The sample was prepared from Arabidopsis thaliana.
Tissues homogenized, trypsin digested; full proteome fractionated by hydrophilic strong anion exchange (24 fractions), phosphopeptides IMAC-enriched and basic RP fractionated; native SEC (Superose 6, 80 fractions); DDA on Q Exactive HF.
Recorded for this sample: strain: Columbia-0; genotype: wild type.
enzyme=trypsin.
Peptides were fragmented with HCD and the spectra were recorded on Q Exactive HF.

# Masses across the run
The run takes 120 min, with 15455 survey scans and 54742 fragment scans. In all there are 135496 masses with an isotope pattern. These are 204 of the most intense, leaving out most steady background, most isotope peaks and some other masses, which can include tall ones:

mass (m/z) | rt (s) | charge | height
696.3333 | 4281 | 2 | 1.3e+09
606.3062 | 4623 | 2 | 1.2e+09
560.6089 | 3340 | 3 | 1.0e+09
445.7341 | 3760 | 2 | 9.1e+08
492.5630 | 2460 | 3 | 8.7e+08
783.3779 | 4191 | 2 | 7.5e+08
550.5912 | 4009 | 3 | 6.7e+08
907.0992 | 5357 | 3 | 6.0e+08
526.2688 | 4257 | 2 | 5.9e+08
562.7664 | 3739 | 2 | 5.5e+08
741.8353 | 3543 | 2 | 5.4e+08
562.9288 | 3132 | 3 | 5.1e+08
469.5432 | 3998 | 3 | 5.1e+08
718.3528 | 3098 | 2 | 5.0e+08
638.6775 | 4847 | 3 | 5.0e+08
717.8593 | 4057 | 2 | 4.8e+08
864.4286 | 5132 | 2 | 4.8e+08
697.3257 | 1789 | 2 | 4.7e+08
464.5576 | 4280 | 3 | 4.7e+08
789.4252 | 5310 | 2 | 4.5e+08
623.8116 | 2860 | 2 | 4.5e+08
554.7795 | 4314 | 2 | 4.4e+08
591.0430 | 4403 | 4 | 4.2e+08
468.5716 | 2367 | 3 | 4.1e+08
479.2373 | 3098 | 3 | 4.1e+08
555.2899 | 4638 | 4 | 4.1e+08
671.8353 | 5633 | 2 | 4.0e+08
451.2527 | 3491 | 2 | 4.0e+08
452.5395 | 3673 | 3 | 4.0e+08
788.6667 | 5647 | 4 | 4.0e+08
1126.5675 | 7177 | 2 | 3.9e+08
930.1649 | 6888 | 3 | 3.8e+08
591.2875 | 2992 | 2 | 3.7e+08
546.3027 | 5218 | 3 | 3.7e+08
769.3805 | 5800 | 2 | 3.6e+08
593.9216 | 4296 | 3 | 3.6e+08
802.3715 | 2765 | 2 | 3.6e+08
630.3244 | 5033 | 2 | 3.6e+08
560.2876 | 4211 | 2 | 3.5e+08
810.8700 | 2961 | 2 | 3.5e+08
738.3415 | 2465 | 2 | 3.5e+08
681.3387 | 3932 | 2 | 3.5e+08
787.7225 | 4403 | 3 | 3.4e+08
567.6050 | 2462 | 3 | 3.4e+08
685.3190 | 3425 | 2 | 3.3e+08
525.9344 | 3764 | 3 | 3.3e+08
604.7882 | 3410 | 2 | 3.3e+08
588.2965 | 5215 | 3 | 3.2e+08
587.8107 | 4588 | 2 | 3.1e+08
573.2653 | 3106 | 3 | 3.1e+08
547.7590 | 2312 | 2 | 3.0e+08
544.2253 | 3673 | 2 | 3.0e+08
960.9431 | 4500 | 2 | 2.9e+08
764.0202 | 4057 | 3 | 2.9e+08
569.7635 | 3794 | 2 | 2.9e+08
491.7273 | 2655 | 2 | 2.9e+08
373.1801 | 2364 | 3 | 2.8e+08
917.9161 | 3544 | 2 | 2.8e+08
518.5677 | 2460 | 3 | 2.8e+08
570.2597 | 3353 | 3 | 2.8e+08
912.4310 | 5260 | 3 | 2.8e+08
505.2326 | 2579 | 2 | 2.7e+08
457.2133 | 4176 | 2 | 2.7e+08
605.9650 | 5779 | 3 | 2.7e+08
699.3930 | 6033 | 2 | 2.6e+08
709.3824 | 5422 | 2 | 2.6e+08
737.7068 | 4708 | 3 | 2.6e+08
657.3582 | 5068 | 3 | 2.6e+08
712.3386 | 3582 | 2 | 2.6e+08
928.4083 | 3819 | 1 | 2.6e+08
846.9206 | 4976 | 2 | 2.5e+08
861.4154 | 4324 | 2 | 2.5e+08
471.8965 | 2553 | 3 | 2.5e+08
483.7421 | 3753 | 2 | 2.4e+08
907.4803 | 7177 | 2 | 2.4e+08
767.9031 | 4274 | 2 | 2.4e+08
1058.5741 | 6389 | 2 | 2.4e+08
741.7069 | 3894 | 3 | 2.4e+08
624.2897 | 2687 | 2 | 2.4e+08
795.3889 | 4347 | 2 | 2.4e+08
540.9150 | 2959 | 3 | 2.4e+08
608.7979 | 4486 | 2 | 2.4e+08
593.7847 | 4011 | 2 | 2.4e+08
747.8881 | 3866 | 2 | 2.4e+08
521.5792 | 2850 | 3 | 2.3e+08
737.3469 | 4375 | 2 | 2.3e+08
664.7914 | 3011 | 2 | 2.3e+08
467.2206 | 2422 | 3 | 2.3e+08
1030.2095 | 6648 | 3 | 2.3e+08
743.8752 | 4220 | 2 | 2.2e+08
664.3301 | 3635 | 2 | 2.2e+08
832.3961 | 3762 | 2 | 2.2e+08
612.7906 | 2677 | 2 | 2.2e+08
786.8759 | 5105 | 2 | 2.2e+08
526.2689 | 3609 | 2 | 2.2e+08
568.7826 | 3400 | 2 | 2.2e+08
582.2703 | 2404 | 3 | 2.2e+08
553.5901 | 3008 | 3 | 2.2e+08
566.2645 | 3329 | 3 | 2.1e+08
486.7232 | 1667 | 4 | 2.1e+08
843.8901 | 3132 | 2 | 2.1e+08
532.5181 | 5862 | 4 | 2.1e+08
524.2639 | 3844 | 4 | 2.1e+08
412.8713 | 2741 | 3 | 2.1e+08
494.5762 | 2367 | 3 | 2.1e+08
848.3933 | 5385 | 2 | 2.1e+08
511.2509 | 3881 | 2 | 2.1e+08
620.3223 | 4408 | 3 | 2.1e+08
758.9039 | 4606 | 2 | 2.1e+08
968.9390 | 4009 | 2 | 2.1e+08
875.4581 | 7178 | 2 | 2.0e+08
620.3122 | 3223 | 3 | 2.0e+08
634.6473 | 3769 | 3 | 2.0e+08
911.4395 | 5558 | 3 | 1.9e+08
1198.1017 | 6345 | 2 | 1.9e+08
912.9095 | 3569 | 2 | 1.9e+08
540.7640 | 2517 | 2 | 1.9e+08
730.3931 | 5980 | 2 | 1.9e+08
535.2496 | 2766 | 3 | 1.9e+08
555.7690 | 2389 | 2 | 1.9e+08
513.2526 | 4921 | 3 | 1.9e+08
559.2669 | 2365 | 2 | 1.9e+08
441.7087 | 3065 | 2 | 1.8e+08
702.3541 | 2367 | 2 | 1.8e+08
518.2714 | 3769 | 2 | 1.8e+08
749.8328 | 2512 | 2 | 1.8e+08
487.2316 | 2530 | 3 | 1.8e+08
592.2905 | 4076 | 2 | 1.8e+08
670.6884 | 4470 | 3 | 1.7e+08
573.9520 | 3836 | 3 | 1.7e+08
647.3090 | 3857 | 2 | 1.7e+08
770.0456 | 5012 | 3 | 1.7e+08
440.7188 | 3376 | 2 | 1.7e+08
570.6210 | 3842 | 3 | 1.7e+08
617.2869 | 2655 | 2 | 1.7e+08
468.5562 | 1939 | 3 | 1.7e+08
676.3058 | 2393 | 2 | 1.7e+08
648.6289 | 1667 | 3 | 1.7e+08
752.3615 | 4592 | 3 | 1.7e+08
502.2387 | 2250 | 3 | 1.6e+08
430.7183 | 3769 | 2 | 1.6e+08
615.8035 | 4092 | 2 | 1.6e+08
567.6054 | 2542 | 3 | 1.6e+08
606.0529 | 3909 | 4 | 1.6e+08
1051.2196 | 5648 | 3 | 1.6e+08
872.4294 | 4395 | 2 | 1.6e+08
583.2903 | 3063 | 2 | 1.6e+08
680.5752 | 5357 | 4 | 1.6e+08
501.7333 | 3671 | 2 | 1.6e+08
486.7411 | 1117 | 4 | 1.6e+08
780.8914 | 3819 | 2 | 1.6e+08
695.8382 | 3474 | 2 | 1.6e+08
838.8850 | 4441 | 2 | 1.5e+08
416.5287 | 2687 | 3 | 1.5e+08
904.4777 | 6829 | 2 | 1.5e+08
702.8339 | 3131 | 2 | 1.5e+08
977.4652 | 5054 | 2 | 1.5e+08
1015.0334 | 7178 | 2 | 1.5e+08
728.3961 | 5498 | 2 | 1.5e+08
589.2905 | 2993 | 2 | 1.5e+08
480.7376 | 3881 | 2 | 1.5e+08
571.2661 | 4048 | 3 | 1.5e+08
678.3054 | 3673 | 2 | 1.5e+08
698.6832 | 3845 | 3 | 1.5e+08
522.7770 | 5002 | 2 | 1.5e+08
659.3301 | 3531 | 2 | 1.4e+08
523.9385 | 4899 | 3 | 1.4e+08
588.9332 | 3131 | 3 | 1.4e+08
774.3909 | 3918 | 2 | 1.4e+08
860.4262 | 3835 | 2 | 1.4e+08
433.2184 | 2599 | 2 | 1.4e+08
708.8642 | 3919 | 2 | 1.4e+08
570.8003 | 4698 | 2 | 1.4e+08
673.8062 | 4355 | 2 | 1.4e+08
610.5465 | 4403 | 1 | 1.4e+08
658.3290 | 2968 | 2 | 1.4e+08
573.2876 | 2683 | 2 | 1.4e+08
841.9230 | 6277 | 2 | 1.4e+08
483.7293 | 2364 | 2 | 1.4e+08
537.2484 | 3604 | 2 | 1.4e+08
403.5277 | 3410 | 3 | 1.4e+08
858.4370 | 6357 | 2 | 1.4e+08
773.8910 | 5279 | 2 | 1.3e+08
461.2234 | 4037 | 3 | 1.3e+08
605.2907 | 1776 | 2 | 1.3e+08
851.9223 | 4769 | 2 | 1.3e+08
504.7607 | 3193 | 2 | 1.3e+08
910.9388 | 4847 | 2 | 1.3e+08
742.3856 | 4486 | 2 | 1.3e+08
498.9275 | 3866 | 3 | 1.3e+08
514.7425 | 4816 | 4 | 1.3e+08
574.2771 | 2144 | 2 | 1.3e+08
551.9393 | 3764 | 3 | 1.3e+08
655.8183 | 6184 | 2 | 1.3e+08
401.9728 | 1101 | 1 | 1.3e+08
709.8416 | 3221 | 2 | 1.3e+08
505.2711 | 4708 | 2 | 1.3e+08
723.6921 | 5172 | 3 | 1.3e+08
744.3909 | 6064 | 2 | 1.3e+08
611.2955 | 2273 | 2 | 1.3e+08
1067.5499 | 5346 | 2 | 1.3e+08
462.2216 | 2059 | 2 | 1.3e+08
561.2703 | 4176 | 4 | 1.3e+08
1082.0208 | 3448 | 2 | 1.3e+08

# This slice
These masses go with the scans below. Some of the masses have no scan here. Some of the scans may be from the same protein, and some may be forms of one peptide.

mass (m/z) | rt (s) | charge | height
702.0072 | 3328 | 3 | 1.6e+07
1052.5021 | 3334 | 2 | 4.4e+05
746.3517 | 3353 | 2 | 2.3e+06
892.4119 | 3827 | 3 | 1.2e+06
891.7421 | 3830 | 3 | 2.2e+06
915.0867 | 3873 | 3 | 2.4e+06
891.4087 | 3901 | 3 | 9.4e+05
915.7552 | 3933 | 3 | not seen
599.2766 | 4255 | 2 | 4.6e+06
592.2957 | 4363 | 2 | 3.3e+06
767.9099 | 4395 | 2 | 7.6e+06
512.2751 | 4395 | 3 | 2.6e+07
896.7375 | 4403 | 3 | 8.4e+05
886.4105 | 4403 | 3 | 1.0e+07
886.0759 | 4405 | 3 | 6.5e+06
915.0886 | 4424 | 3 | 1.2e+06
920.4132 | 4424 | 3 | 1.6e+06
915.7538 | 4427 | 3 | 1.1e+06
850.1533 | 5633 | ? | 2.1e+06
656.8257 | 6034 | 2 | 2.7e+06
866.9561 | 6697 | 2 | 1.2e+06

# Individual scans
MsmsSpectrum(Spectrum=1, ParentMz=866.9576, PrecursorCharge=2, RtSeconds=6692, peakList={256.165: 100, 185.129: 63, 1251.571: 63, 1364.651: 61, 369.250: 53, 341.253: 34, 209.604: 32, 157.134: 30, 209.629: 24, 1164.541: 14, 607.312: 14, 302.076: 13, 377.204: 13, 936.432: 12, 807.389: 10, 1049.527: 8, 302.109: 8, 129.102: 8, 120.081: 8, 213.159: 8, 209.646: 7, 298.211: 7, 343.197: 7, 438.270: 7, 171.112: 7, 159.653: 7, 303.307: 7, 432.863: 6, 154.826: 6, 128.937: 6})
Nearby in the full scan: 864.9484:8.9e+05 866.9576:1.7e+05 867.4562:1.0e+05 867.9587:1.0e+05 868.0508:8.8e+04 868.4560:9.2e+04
What each peak is:
m/z 377.204: y3 +TEK
m/z 607.312: y5 +MV
m/z 807.389: y7 +AE
m/z 936.432: y8 +E
m/z 1049.527: y9 +I
m/z 1164.541: y10 +D
m/z 1251.571: y11 +S
m/z 1364.651: y12 +L
m/z 185.129: b2 +IA
m/z 256.165: b3 +A
m/z 369.250: b4 +I
m/z 129.102: y1-H2O
m/z 157.134: a2
m/z 341.253: a4
m/z 298.211: int(AIL)
Match: IAAILSDIEAEMVTEK
Confidence: 0.99
Source protein: SH3 domain-containing protein 3 (SH3P3, Q8L7W0)

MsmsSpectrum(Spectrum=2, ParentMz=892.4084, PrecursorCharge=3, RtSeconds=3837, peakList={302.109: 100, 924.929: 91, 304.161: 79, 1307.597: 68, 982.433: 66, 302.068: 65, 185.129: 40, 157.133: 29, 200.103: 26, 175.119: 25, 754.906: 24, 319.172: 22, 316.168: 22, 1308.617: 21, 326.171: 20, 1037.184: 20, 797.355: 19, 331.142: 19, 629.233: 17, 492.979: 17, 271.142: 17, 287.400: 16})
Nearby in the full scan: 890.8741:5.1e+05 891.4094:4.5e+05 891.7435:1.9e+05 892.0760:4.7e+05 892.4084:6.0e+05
What each peak is:
m/z 175.119: y1 +R
m/z 304.161: y2 +E
m/z 982.433: y8
m/z 1307.597: y11 +PEV
m/z 185.129: b2 +AI
m/z 316.168: b3 +M
m/z 157.133: a2
m/z 200.103: int(AQ)
m/z 326.171: int(PLD)
m/z 331.142: int(MAQ)
Match: AIMAQYM[Oxidation]PLDSQPEVPNHTNDER isolated at M+3
Confidence: 0.45
Alternative assignments: AIMAQYM[Oxidation]PLDSQ[Deamidated]PEVPNHTNDER isolated at M+2 (0.40)
Source protein: Vacuolar-sorting receptor 4 (VSR4, Q56ZQ3)

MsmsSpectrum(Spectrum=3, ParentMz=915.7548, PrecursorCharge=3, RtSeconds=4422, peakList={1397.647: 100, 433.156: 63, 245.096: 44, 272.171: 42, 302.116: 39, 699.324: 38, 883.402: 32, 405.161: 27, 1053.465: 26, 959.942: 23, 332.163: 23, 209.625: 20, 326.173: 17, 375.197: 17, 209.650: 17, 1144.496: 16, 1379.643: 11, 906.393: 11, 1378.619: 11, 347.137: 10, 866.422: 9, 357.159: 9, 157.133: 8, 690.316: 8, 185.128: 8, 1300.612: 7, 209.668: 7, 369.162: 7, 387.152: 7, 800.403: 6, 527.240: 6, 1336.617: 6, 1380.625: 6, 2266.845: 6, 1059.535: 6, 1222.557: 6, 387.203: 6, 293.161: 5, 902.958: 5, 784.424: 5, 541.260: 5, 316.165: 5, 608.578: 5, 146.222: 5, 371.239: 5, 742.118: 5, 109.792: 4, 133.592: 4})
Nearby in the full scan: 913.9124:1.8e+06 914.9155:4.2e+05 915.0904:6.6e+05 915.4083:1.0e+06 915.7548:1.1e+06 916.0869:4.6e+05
What each peak is:
m/z 375.197: y3 +ERA
m/z 1053.465: y9
m/z 527.240: y9 2+
m/z 1378.619: y12 +PEV
m/z 959.942: y17 2+
m/z 1336.617: y23 2+
m/z 185.128: b2 +AI
m/z 316.165: b3 +M
m/z 387.203: b4 +A
m/z 157.133: a2
Match: AIMAQYM[Oxidation]PLDSQPEVPNHTNDERA isolated at M+2
Confidence: 0.75
Alternative assignments: AIM[Oxidation]AQYMPLDSQPEVPNHTNDERA isolated at M+2 (0.15)
Source protein: Vacuolar-sorting receptor 4 (VSR4, Q56ZQ3)

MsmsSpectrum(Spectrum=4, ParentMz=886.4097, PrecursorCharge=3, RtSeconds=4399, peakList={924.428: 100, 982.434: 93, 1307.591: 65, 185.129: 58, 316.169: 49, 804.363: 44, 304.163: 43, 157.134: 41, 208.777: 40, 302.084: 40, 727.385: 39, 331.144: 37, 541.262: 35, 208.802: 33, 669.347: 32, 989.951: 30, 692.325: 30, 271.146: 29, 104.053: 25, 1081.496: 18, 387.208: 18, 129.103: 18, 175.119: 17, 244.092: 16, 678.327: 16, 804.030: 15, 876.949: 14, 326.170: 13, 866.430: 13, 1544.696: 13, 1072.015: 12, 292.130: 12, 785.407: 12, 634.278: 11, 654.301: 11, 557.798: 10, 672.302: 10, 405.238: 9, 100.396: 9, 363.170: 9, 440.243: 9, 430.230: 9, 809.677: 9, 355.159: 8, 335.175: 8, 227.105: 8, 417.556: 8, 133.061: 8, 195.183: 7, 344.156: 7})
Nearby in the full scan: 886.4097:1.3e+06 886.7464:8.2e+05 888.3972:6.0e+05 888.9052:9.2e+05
What each peak is:
m/z 175.119: y1 +R
m/z 304.163: y2 +E
m/z 634.278: y5 +TND
m/z 982.434: y8 +PNH
m/z 1081.496: y9 +V
m/z 541.262: y9 2+
m/z 1307.591: y11 +PE
m/z 654.301: y11 2+
m/z 924.428: y16 2+
m/z 989.951: y17 2+ +M
m/z 185.129: b2 +AI
m/z 316.169: b3 +M
m/z 387.208: b4 +A
m/z 678.327: b6 +QY
m/z 157.134: a2
m/z 227.105: int(PE)
m/z 292.130: int(QY)
m/z 326.170: int(PLD)
m/z 331.144: int(MAQ)
m/z 355.159: int(QPE)
m/z 104.053: imm. M
Match: AIMAQYMPLDSQPEVPNHTNDER isolated at M+1
Confidence: 0.99
Source protein: Vacuolar-sorting receptor 4 (VSR4, Q56ZQ3)

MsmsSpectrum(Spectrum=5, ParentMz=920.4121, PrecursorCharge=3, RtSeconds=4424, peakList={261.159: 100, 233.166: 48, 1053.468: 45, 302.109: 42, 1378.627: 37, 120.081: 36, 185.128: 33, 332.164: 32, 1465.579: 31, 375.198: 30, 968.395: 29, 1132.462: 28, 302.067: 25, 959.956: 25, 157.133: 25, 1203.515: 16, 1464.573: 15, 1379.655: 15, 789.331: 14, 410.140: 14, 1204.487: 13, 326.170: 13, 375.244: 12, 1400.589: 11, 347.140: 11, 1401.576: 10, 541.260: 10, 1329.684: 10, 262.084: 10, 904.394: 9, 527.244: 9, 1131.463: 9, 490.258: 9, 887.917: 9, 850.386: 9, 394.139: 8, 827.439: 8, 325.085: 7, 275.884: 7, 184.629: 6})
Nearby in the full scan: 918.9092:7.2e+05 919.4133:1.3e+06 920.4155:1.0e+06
What each peak is:
m/z 375.198: y3 +ERA
m/z 1053.468: y9
m/z 527.244: y9 2+
m/z 1378.627: y12 +PEV
m/z 959.956: y17 2+
m/z 185.128: b2 +AI
m/z 332.164: b3 +M[Oxidation]
m/z 157.133: a2
m/z 326.170: int(PLD)
m/z 347.140: int(M[Oxidation]AQ)
m/z 541.260: int(PLDSQ)
Match: AIM[Oxidation]AQYM[Oxidation]PLDSQPEVPNHTNDERA
Confidence: 0.90
Source protein: Vacuolar-sorting receptor 4 (VSR4, Q56ZQ3)

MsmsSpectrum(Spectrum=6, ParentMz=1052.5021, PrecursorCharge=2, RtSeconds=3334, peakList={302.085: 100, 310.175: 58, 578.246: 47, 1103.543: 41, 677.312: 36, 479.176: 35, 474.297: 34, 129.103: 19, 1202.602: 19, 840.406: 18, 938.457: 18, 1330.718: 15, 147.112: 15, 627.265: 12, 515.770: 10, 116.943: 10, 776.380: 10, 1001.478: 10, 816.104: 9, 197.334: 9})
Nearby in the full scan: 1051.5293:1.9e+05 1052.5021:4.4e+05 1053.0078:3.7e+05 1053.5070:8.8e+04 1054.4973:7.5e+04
What each peak is:
m/z 147.112: y1 +K
m/z 310.175: y2 +Y
m/z 1103.543: y9
m/z 1202.602: y10 +V
m/z 1330.718: y11 +K
m/z 938.457: y16 2+
m/z 1001.478: b9
m/z 129.103: y1-H2O
m/z 627.265: b6-H2O
Match: VETEGEEKVTNSYQSIYK
Confidence: 0.90
Source protein: GrpE protein homolog (EMB1241, Q9XQC7)

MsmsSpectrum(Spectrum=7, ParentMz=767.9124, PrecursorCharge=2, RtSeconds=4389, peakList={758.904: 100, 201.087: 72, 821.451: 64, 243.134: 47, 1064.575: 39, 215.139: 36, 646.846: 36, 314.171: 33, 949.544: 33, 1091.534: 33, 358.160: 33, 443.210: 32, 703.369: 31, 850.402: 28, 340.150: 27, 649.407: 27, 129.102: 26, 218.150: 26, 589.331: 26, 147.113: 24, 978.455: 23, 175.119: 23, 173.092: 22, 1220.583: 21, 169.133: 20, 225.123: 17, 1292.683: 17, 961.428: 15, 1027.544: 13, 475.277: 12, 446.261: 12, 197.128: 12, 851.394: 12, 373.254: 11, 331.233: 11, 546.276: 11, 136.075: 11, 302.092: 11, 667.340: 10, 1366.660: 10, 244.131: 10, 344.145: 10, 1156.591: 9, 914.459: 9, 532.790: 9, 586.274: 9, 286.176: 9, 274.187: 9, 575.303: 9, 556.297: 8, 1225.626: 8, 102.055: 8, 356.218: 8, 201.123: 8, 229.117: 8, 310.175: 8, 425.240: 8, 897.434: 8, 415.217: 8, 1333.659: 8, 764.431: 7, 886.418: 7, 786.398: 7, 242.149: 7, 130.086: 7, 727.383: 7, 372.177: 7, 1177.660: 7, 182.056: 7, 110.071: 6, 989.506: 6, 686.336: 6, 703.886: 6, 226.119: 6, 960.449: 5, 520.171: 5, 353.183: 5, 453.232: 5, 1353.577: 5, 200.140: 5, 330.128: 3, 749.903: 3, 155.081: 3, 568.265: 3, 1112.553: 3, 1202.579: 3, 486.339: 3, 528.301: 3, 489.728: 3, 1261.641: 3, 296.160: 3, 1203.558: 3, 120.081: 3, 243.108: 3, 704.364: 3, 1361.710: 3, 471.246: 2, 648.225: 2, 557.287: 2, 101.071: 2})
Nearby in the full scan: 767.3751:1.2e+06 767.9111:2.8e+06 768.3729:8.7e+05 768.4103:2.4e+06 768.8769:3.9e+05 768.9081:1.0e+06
What each peak is:
m/z 175.119: y1 +R
m/z 274.187: y2 +V
m/z 373.254: y3 +V
m/z 486.339: y4 +I
m/z 649.407: y5 +Y
m/z 764.431: y6 +D
m/z 821.451: y7 +G
m/z 949.544: y8 +K
m/z 475.277: y8 2+
m/z 1064.575: y9 +D
m/z 532.790: y9 2+
m/z 1177.660: y10 +L
m/z 589.331: y10 2+
m/z 1292.683: y11 +D
m/z 646.846: y11 2+
m/z 243.134: b2 +EL
m/z 358.160: b3 +D
m/z 471.246: b4 +L
m/z 586.274: b5 +D
m/z 886.418: b8 +KGD
m/z 1261.641: b11 +YIV
m/z 225.123: b2-H2O
m/z 340.150: b3-H2O
m/z 453.232: b4-H2O
m/z 568.265: b5-H2O
m/z 102.055: a1
m/z 215.139: a2
m/z 758.904: prec-H2O 2+
m/z 201.123: int(LD-CO)
m/z 229.117: int(LD)
m/z 244.131: int(DK)
m/z 344.145: int(DLD)
m/z 136.075: imm. Y
Match: ELDLDKGDYIVVR
Confidence: 0.99
Source protein: SH3 domain-containing protein 3 (SH3P3, Q8L7W0)
Apparently also in the isolation window: AEIELQM[Oxidation]QEDIAK, charge 2, m/z 767.38; its peaks: y1 147.113, b2 201.087, y2 218.150, b3 314.171, y3 331.233, b4 443.210, y4 446.261, b5 556.297, y5 575.303, y7 850.402, y8 978.455, y9 1091.534, y10 1220.583, y11 1333.659

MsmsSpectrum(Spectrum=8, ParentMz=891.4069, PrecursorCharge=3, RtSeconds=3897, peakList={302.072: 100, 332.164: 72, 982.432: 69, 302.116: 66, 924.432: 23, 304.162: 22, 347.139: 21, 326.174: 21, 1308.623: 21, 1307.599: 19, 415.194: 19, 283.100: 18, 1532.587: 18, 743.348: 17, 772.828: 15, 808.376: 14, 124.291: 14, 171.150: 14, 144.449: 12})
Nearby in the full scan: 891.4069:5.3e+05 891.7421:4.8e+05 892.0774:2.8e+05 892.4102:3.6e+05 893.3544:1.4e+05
What each peak is:
m/z 304.162: y2 +ER
m/z 982.432: y8
m/z 1307.599: y11 +PEV
m/z 924.432: y16 2+
m/z 332.164: b3 +AIM[Oxidation]
m/z 326.174: int(PLD)
m/z 347.139: int(M[Oxidation]AQ)
Match: AIM[Oxidation]AQYMPLDSQPEVPNHTNDER
Confidence: 0.55
Source protein: Vacuolar-sorting receptor 4 (VSR4, Q56ZQ3), if the peptide is right

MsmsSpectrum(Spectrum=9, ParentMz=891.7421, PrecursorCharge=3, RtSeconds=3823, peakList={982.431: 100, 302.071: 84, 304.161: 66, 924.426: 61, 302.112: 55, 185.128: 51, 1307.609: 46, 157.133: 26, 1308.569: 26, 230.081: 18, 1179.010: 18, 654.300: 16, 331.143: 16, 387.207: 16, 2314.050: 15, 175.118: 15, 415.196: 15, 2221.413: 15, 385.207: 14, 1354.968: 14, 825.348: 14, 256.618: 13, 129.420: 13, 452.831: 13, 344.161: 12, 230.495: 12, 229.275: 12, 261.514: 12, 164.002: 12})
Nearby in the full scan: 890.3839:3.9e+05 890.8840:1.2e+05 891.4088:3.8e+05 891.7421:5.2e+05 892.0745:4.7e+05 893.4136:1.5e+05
What each peak is:
m/z 175.118: y1 +R
m/z 304.161: y2 +E
m/z 982.431: y8
m/z 1307.609: y11 +PEV
m/z 654.300: y11 2+
m/z 924.426: y16 2+
m/z 1179.010: y20 2+
m/z 185.128: b2 +AI
m/z 387.207: b4 +MA
m/z 825.348: b7 +QYM[Oxidation]
m/z 157.133: a2
m/z 331.143: int(MAQ)
Match: AIMAQYM[Oxidation]PLDSQPEVPNHTNDER isolated at M+1
Confidence: 0.90
Source protein: Vacuolar-sorting receptor 4 (VSR4, Q56ZQ3)

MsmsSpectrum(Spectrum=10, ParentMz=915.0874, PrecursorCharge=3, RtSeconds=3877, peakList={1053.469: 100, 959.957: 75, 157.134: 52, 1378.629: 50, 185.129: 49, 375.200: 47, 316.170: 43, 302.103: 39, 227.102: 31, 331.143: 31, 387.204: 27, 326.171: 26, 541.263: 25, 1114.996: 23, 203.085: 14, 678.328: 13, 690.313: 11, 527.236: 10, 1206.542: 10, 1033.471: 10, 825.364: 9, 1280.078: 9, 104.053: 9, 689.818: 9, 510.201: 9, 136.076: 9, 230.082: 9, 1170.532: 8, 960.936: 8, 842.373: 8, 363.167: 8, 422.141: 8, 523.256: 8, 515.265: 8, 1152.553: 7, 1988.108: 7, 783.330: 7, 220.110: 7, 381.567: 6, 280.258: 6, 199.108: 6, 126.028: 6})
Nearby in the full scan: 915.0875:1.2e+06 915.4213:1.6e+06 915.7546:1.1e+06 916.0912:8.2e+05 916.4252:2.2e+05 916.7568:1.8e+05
Compared with scan 5, this peptide measures about 15.97 Da lighter. Recurring here: that scan's b2, y3, y9, y9 2+, y12 and y17 2+.
What each peak is:
m/z 375.200: y3 +ERA
m/z 842.373: y7
m/z 1053.469: y9 +PN
m/z 527.236: y9 2+
m/z 1152.553: y10 +V
m/z 1378.629: y12 +PE
m/z 689.818: y12 2+
m/z 959.957: y17 2+
m/z 1033.471: y18 2+ +M[Oxidation]
m/z 1114.996: y19 2+ +Y
m/z 1280.078: y22 2+ +MAQ
m/z 185.129: b2 +AI
m/z 316.170: b3 +M
m/z 387.204: b4 +A
m/z 515.265: b5 +Q
m/z 678.328: b6 +Y
m/z 825.364: b7 +M[Oxidation]
m/z 1170.532: y20-NH3 2+
m/z 157.134: a2
m/z 199.108: int(PE-CO)
m/z 203.085: int(MA)
m/z 227.102: int(PE)
m/z 326.171: int(PLD)
m/z 331.143: int(MAQ)
m/z 363.167: int(AQY)
m/z 510.201: int(AQYM[Oxidation])
m/z 541.263: int(PLDSQ)
m/z 104.053: imm. M
m/z 136.076: imm. Y
Match: AIMAQYM[Oxidation]PLDSQPEVPNHTNDERA
Confidence: 0.90
Source protein: Vacuolar-sorting receptor 4 (VSR4, Q56ZQ3)

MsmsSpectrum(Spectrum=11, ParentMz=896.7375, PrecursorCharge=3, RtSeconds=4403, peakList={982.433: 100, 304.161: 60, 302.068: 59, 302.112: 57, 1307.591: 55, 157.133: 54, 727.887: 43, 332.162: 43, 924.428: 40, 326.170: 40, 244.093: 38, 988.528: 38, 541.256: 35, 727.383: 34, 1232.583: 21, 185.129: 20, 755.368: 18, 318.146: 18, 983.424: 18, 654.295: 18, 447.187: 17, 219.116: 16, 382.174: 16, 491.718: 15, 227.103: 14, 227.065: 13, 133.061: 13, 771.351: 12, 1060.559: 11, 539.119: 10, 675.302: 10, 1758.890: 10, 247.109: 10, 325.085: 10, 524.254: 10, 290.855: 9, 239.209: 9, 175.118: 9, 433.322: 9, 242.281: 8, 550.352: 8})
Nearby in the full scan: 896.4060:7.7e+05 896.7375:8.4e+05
Relative to scan 5, this peptide measures about 71.02 Da lighter. The peaks in common include that scan's b2 and b3. Moved by the same mass, divided by the ion's charge: scan 5's y9 to 982.433 (y8 here), y12 to 1307.591 (y11 here), y17 2+ to 924.428 (y16 2+ here).
What each peak is:
m/z 175.118: y1 +R
m/z 304.161: y2 +E
m/z 982.433: y8
m/z 491.718: y8 2+
m/z 541.256: y9 2+ +V
m/z 1307.591: y11 +PE
m/z 654.295: y11 2+
m/z 924.428: y16 2+
m/z 185.129: b2 +AI
m/z 332.162: b3 +M[Oxidation]
m/z 157.133: a2
m/z 227.103: int(PE)
m/z 326.170: int(PLD)
Match: AIM[Oxidation]AQYM[Oxidation]PLDSQPEVPNHTNDER
Confidence: 0.90
Source protein: Vacuolar-sorting receptor 4 (VSR4, Q56ZQ3)

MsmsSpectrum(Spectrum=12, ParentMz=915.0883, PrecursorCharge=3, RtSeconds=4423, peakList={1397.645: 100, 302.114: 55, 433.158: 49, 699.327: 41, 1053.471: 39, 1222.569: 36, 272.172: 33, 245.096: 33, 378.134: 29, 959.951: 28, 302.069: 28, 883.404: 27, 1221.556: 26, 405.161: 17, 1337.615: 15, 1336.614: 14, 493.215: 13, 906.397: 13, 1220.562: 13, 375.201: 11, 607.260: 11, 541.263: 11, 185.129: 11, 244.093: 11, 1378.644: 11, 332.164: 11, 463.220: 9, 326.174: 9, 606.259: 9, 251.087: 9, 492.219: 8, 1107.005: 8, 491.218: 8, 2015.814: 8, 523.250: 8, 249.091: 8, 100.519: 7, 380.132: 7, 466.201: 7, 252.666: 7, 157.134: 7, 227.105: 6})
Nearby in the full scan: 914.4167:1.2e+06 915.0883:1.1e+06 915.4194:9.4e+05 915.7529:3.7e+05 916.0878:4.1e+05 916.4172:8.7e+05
Same precursor as scan 10, but 9 min later. A modification may sit on another residue here, which would move the fragments between the two sites. Recurring here: scan 10's b2, y3, y9, y12 and y17 2+.
What each peak is:
m/z 375.201: y3 +ERA
m/z 1053.471: y9
m/z 1378.644: y12 +PEV
m/z 959.951: y17 2+
m/z 1107.005: y19 2+ +YM
m/z 1336.614: y23 2+
m/z 185.129: b2 +AI
m/z 332.164: b3 +M[Oxidation]
m/z 157.134: a2
Match: AIM[Oxidation]AQYMPLDSQPEVPNHTNDERA
Confidence: 0.90
Source protein: Vacuolar-sorting receptor 4 (VSR4, Q56ZQ3)

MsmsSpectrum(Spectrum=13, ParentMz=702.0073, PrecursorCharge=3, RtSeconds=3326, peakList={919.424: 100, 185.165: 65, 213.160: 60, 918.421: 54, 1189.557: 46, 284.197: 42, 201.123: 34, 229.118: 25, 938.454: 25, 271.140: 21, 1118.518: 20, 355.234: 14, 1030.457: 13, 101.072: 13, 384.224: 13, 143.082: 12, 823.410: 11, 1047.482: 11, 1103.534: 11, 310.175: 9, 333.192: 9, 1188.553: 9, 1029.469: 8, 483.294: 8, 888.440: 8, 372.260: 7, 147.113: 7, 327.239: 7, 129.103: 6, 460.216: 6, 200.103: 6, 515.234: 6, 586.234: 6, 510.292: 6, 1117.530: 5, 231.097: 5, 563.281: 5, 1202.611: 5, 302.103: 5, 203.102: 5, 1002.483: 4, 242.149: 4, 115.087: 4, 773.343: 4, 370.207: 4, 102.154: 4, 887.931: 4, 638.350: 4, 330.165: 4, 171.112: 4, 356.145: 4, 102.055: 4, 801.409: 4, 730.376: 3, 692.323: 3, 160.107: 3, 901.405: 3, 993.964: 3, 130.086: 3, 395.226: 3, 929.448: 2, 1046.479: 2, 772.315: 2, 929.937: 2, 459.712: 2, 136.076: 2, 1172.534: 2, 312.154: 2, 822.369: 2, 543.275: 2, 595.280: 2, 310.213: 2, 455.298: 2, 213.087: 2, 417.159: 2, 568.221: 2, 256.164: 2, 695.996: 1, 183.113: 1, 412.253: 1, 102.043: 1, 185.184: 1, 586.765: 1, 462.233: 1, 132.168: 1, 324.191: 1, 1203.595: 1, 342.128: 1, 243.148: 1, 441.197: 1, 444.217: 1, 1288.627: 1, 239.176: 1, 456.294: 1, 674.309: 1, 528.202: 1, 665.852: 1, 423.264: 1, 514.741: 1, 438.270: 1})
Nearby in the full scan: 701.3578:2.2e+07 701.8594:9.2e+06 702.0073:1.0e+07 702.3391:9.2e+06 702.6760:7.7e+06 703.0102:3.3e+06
The same neutral mass as scan 6, at another charge and at about the same time. Shared peaks include scan 6's y1, y2, y9, y10 and y16 2+.
What each peak is:
m/z 147.113: y1 +K
m/z 310.175: y2 +Y
m/z 423.264: y3 +I
m/z 510.292: y4 +S
m/z 638.350: y5 +Q
m/z 801.409: y6 +Y
m/z 888.440: y7 +S
m/z 1002.483: y8 +N
m/z 1103.534: y9 +T
m/z 1202.611: y10 +V
m/z 665.852: y11 2+ +K
m/z 730.376: y12 2+ +E
m/z 823.410: y14 2+ +GE
m/z 887.931: y15 2+ +E
m/z 938.454: y16 2+ +T
m/z 229.118: b2 +VE
m/z 330.165: b3 +T
m/z 129.103: y1-H2O
m/z 130.086: y1-NH3
m/z 543.275: y9-H2O 2+
m/z 929.448: y16-H2O 2+
m/z 929.937: y16-NH3 2+
m/z 993.964: y17-H2O 2+
m/z 312.154: b3-H2O
m/z 441.197: b4-H2O
m/z 201.123: a2
m/z 695.996: prec-H2O 3+
m/z 417.159: int(ETEG)
m/z 101.072: imm. Q
m/z 102.055: imm. E
m/z 136.076: imm. Y
Match: VETEGEEKVTNSYQSIYK
Confidence: 0.99
Source protein: GrpE protein homolog (EMB1241, Q9XQC7)
Apparently also in the isolation window: LVAAQPEETEWK, charge 2, m/z 700.86; its peaks: b2 213.160, b3 284.197, y2 333.192, b4 355.234, y3 462.233, b5 483.294, y4 563.281, y5 692.323, y7 918.421, y8 1046.479, y10 1188.553

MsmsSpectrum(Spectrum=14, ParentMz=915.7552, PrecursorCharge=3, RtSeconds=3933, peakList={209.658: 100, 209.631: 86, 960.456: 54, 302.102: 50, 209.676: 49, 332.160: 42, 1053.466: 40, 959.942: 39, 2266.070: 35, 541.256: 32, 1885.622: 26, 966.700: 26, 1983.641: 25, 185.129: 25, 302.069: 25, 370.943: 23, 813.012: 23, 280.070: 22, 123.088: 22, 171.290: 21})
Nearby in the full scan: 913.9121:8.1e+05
What each peak is:
m/z 1053.466: y9
m/z 959.942: y17 2+
m/z 185.129: b2 +AI
m/z 332.160: b3 +M[Oxidation]
Match: AIM[Oxidation]AQYMPLDSQPEVPNHTNDERA isolated at M+2
Confidence: 0.50
Alternative assignments: AIMAQYM[Oxidation]PLDSQPEVPNHTNDERA isolated at M+2 (0.05)
Source protein: Vacuolar-sorting receptor 4 (VSR4, Q56ZQ3), if the peptide is right

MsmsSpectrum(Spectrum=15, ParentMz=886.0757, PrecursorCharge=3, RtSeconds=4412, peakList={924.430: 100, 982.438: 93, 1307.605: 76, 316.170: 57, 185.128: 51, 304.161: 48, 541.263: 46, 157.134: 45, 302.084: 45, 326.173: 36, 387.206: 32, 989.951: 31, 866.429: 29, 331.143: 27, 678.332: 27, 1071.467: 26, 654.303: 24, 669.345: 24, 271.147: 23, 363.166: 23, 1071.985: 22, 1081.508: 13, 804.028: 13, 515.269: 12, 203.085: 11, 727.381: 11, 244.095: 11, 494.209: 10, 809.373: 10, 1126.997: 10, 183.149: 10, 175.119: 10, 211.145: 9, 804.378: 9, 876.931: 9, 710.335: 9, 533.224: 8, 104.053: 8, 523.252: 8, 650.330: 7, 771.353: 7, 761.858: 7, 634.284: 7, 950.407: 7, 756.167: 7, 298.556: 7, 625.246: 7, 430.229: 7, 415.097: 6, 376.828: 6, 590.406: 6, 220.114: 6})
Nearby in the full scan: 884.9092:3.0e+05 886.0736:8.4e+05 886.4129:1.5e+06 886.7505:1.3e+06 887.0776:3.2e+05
Compared with scan 11, this peptide measures about 31.99 Da lighter. The peaks in common include scan 11's b2, y1, y2, y8, y9 2+, y11, y11 2+ and y16 2+.
What each peak is:
m/z 175.119: y1 +R
m/z 304.161: y2 +E
m/z 533.224: y4 +ND
m/z 634.284: y5 +T
m/z 771.353: y6 +H
m/z 982.438: y8 +PN
m/z 1081.508: y9 +V
m/z 541.263: y9 2+
m/z 1307.605: y11 +PE
m/z 654.303: y11 2+
m/z 761.858: y13 2+ +SQ
m/z 924.430: y16 2+ +PLD
m/z 989.951: y17 2+ +M
m/z 1071.467: y18 2+ +Y
m/z 185.128: b2 +AI
m/z 316.170: b3 +M
m/z 387.206: b4 +A
m/z 515.269: b5 +Q
m/z 678.332: b6 +Y
m/z 809.373: b7 +M
m/z 1126.997: y19-NH3 2+
m/z 157.134: a2
m/z 183.149: int(PL-CO)
m/z 203.085: int(MA)
m/z 211.145: int(PL)
m/z 326.173: int(PLD)
m/z 331.143: int(MAQ)
m/z 363.166: int(AQY)
m/z 494.209: int(MAQY)
m/z 104.053: imm. M
Match: AIMAQYMPLDSQPEVPNHTNDER
Confidence: 0.99
Source protein: Vacuolar-sorting receptor 4 (VSR4, Q56ZQ3)

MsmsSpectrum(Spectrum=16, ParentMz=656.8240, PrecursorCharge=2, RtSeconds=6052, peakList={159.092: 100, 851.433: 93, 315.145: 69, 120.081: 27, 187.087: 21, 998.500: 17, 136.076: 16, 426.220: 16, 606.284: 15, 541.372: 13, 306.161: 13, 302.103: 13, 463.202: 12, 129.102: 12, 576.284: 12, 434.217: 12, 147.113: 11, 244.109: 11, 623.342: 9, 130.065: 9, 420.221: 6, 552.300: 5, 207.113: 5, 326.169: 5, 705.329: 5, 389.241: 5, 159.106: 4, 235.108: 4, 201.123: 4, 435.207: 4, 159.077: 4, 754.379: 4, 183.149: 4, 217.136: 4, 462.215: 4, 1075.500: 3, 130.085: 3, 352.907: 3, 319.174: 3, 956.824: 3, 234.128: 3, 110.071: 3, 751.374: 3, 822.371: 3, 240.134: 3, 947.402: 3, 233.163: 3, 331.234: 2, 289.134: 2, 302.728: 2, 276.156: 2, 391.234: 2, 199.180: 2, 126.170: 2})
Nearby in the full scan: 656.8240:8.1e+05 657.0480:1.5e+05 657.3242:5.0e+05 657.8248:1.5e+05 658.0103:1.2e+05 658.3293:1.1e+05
What each peak is:
m/z 147.113: y1 +K
m/z 276.156: y2 +E
m/z 389.241: y3 +I
m/z 552.300: y4 +Y
m/z 623.342: y5 +A
m/z 754.379: y6 +M
m/z 851.433: y7 +P
m/z 426.220: y7 2+
m/z 998.500: y8 +F
m/z 315.145: b3 +AGW
m/z 462.215: b4 +F
m/z 129.102: y1-H2O
m/z 130.085: y1-NH3
m/z 434.217: a4
m/z 207.113: int(AY-CO)
m/z 235.108: int(AY)
m/z 244.109: int(GW)
m/z 463.202: int(PMAY)
m/z 576.284: int(PMAYI)
m/z 705.329: int(PMAYIE)
m/z 120.081: imm. F
m/z 136.076: imm. Y
m/z 159.092: imm. W
Match: AGWFPMAYIEK
Confidence: 0.99
Source protein: SH3 domain-containing protein 3 (SH3P3, Q8L7W0)

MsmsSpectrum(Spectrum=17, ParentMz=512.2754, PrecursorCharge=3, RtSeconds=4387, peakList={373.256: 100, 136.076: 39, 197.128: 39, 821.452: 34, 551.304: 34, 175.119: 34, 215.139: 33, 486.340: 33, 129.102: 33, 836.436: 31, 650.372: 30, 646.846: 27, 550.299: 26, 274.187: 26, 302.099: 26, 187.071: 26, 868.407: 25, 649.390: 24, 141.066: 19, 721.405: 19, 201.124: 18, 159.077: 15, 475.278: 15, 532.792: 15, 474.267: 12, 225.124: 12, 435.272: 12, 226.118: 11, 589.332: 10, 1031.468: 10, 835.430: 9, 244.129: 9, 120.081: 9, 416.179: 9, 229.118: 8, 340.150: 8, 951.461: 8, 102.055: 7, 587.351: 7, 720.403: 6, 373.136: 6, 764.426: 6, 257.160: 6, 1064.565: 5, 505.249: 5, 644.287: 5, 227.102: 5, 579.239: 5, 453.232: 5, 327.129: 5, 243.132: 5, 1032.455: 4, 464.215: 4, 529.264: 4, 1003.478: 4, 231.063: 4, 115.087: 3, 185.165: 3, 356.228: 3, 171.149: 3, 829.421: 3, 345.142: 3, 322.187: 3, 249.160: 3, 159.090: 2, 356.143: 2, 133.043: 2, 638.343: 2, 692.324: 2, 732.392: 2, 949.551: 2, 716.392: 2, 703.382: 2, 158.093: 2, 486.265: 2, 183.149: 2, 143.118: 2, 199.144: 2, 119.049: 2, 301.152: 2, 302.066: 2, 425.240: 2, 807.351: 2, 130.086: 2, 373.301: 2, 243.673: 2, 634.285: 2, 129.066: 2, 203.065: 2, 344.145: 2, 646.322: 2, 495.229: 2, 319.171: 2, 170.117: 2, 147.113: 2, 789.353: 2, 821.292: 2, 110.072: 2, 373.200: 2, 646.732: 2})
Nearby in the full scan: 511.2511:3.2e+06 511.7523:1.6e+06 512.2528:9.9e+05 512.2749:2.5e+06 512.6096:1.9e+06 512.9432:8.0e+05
The same neutral mass as scan 7, at another charge and at about the same time. The peaks in common include scan 7's y6, y7, y8, y8 2+, y9, y9 2+, y10 2+ and y11 2+.
What each peak is:
m/z 175.119: y1 +R
m/z 274.187: y2 +V
m/z 373.256: y3 +V
m/z 486.340: y4 +I
m/z 243.673: y4 2+
m/z 764.426: y6 +DY
m/z 821.452: y7 +G
m/z 949.551: y8 +K
m/z 475.278: y8 2+
m/z 1064.565: y9 +D
m/z 532.792: y9 2+
m/z 589.332: y10 2+ +L
m/z 646.846: y11 2+ +D
m/z 703.382: y12 2+ +L
m/z 243.132: b2 +EL
m/z 158.093: y1-NH3
m/z 257.160: y2-NH3
m/z 356.228: y3-NH3
m/z 225.124: b2-H2O
m/z 340.150: b3-H2O
m/z 453.232: b4-H2O
m/z 868.407: b8-H2O
m/z 1031.468: b9-H2O
m/z 1032.455: b9-NH3
m/z 102.055: a1
m/z 215.139: a2
m/z 171.149: int(VV-CO)
m/z 199.144: int(VV)
m/z 201.124: int(LD-CO)
m/z 229.118: int(LD)
m/z 244.129: int(DK)
m/z 301.152: int(DKG)
m/z 344.145: int(DLD)
m/z 416.179: int(DKGD)
m/z 464.215: int(KGDY)
m/z 136.076: imm. Y
Match: ELDLDKGDYIVVR
Confidence: 0.99
Source protein: SH3 domain-containing protein 3 (SH3P3, Q8L7W0)
Apparently also in the isolation window: ADDAVDLFR, charge 2, m/z 511.25; its peaks: b2 187.071, b3 302.099, y2 322.187, b4 373.136, y3 435.272, y4 550.299, y6 720.403, y7 835.430

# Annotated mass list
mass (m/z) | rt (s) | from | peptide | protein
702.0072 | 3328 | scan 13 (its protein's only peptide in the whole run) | VETEGEEKVTNSYQSIYK | GrpE protein homolog (Q9XQC7) (rests on one peptide)
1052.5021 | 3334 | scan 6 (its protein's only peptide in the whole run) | VETEGEEKVTNSYQSIYK | GrpE protein homolog (Q9XQC7) (rests on one peptide)
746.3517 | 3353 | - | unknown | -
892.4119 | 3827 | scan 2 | AIMAQYM[Oxidation]PLDSQPEVPNHTNDER isolated at M+3 (uncertain) | VSR4
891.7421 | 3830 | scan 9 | AIMAQYM[Oxidation]PLDSQPEVPNHTNDER isolated at M+1 | VSR4
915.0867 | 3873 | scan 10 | AIMAQYM[Oxidation]PLDSQPEVPNHTNDERA | VSR4
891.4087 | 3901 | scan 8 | AIM[Oxidation]AQYMPLDSQPEVPNHTNDER (uncertain) | VSR4, if the peptide is right
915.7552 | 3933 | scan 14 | AIM[Oxidation]AQYMPLDSQPEVPNHTNDERA isolated at M+2 (uncertain) | VSR4, if the peptide is right
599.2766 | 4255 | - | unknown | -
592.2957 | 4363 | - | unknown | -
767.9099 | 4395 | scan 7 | ELDLDKGDYIVVR | SH3P3
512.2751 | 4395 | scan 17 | ELDLDKGDYIVVR | SH3P3
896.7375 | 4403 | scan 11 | AIM[Oxidation]AQYM[Oxidation]PLDSQPEVPNHTNDER | VSR4
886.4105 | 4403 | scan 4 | AIMAQYMPLDSQPEVPNHTNDER isolated at M+1 | VSR4
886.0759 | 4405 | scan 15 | AIMAQYMPLDSQPEVPNHTNDER | VSR4
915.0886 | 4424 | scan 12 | AIM[Oxidation]AQYMPLDSQPEVPNHTNDERA | VSR4
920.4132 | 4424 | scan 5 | AIM[Oxidation]AQYM[Oxidation]PLDSQPEVPNHTNDERA | VSR4
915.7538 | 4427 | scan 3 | AIMAQYM[Oxidation]PLDSQPEVPNHTNDERA isolated at M+2 (site uncertain) | VSR4
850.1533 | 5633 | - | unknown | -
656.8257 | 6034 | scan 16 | AGWFPMAYIEK | SH3P3
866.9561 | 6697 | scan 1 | IAAILSDIEAEMVTEK | SH3P3

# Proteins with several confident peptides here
- Scans 1, 7, 16 and 17: 3 peptides of SH3 domain-containing protein 3 (SH3P3, Q8L7W0). These scans cover residues 247-262, 299-311 and 327-337 of its 351 residues.
- Scans 2, 3, 4, 5, 9, 10, 11, 12 and 15: 2 peptides of Vacuolar-sorting receptor 4 (VSR4, Q56ZQ3). These scans cover residues 605-628 of its 628 residues. Scans 8 and 14 may belong here too.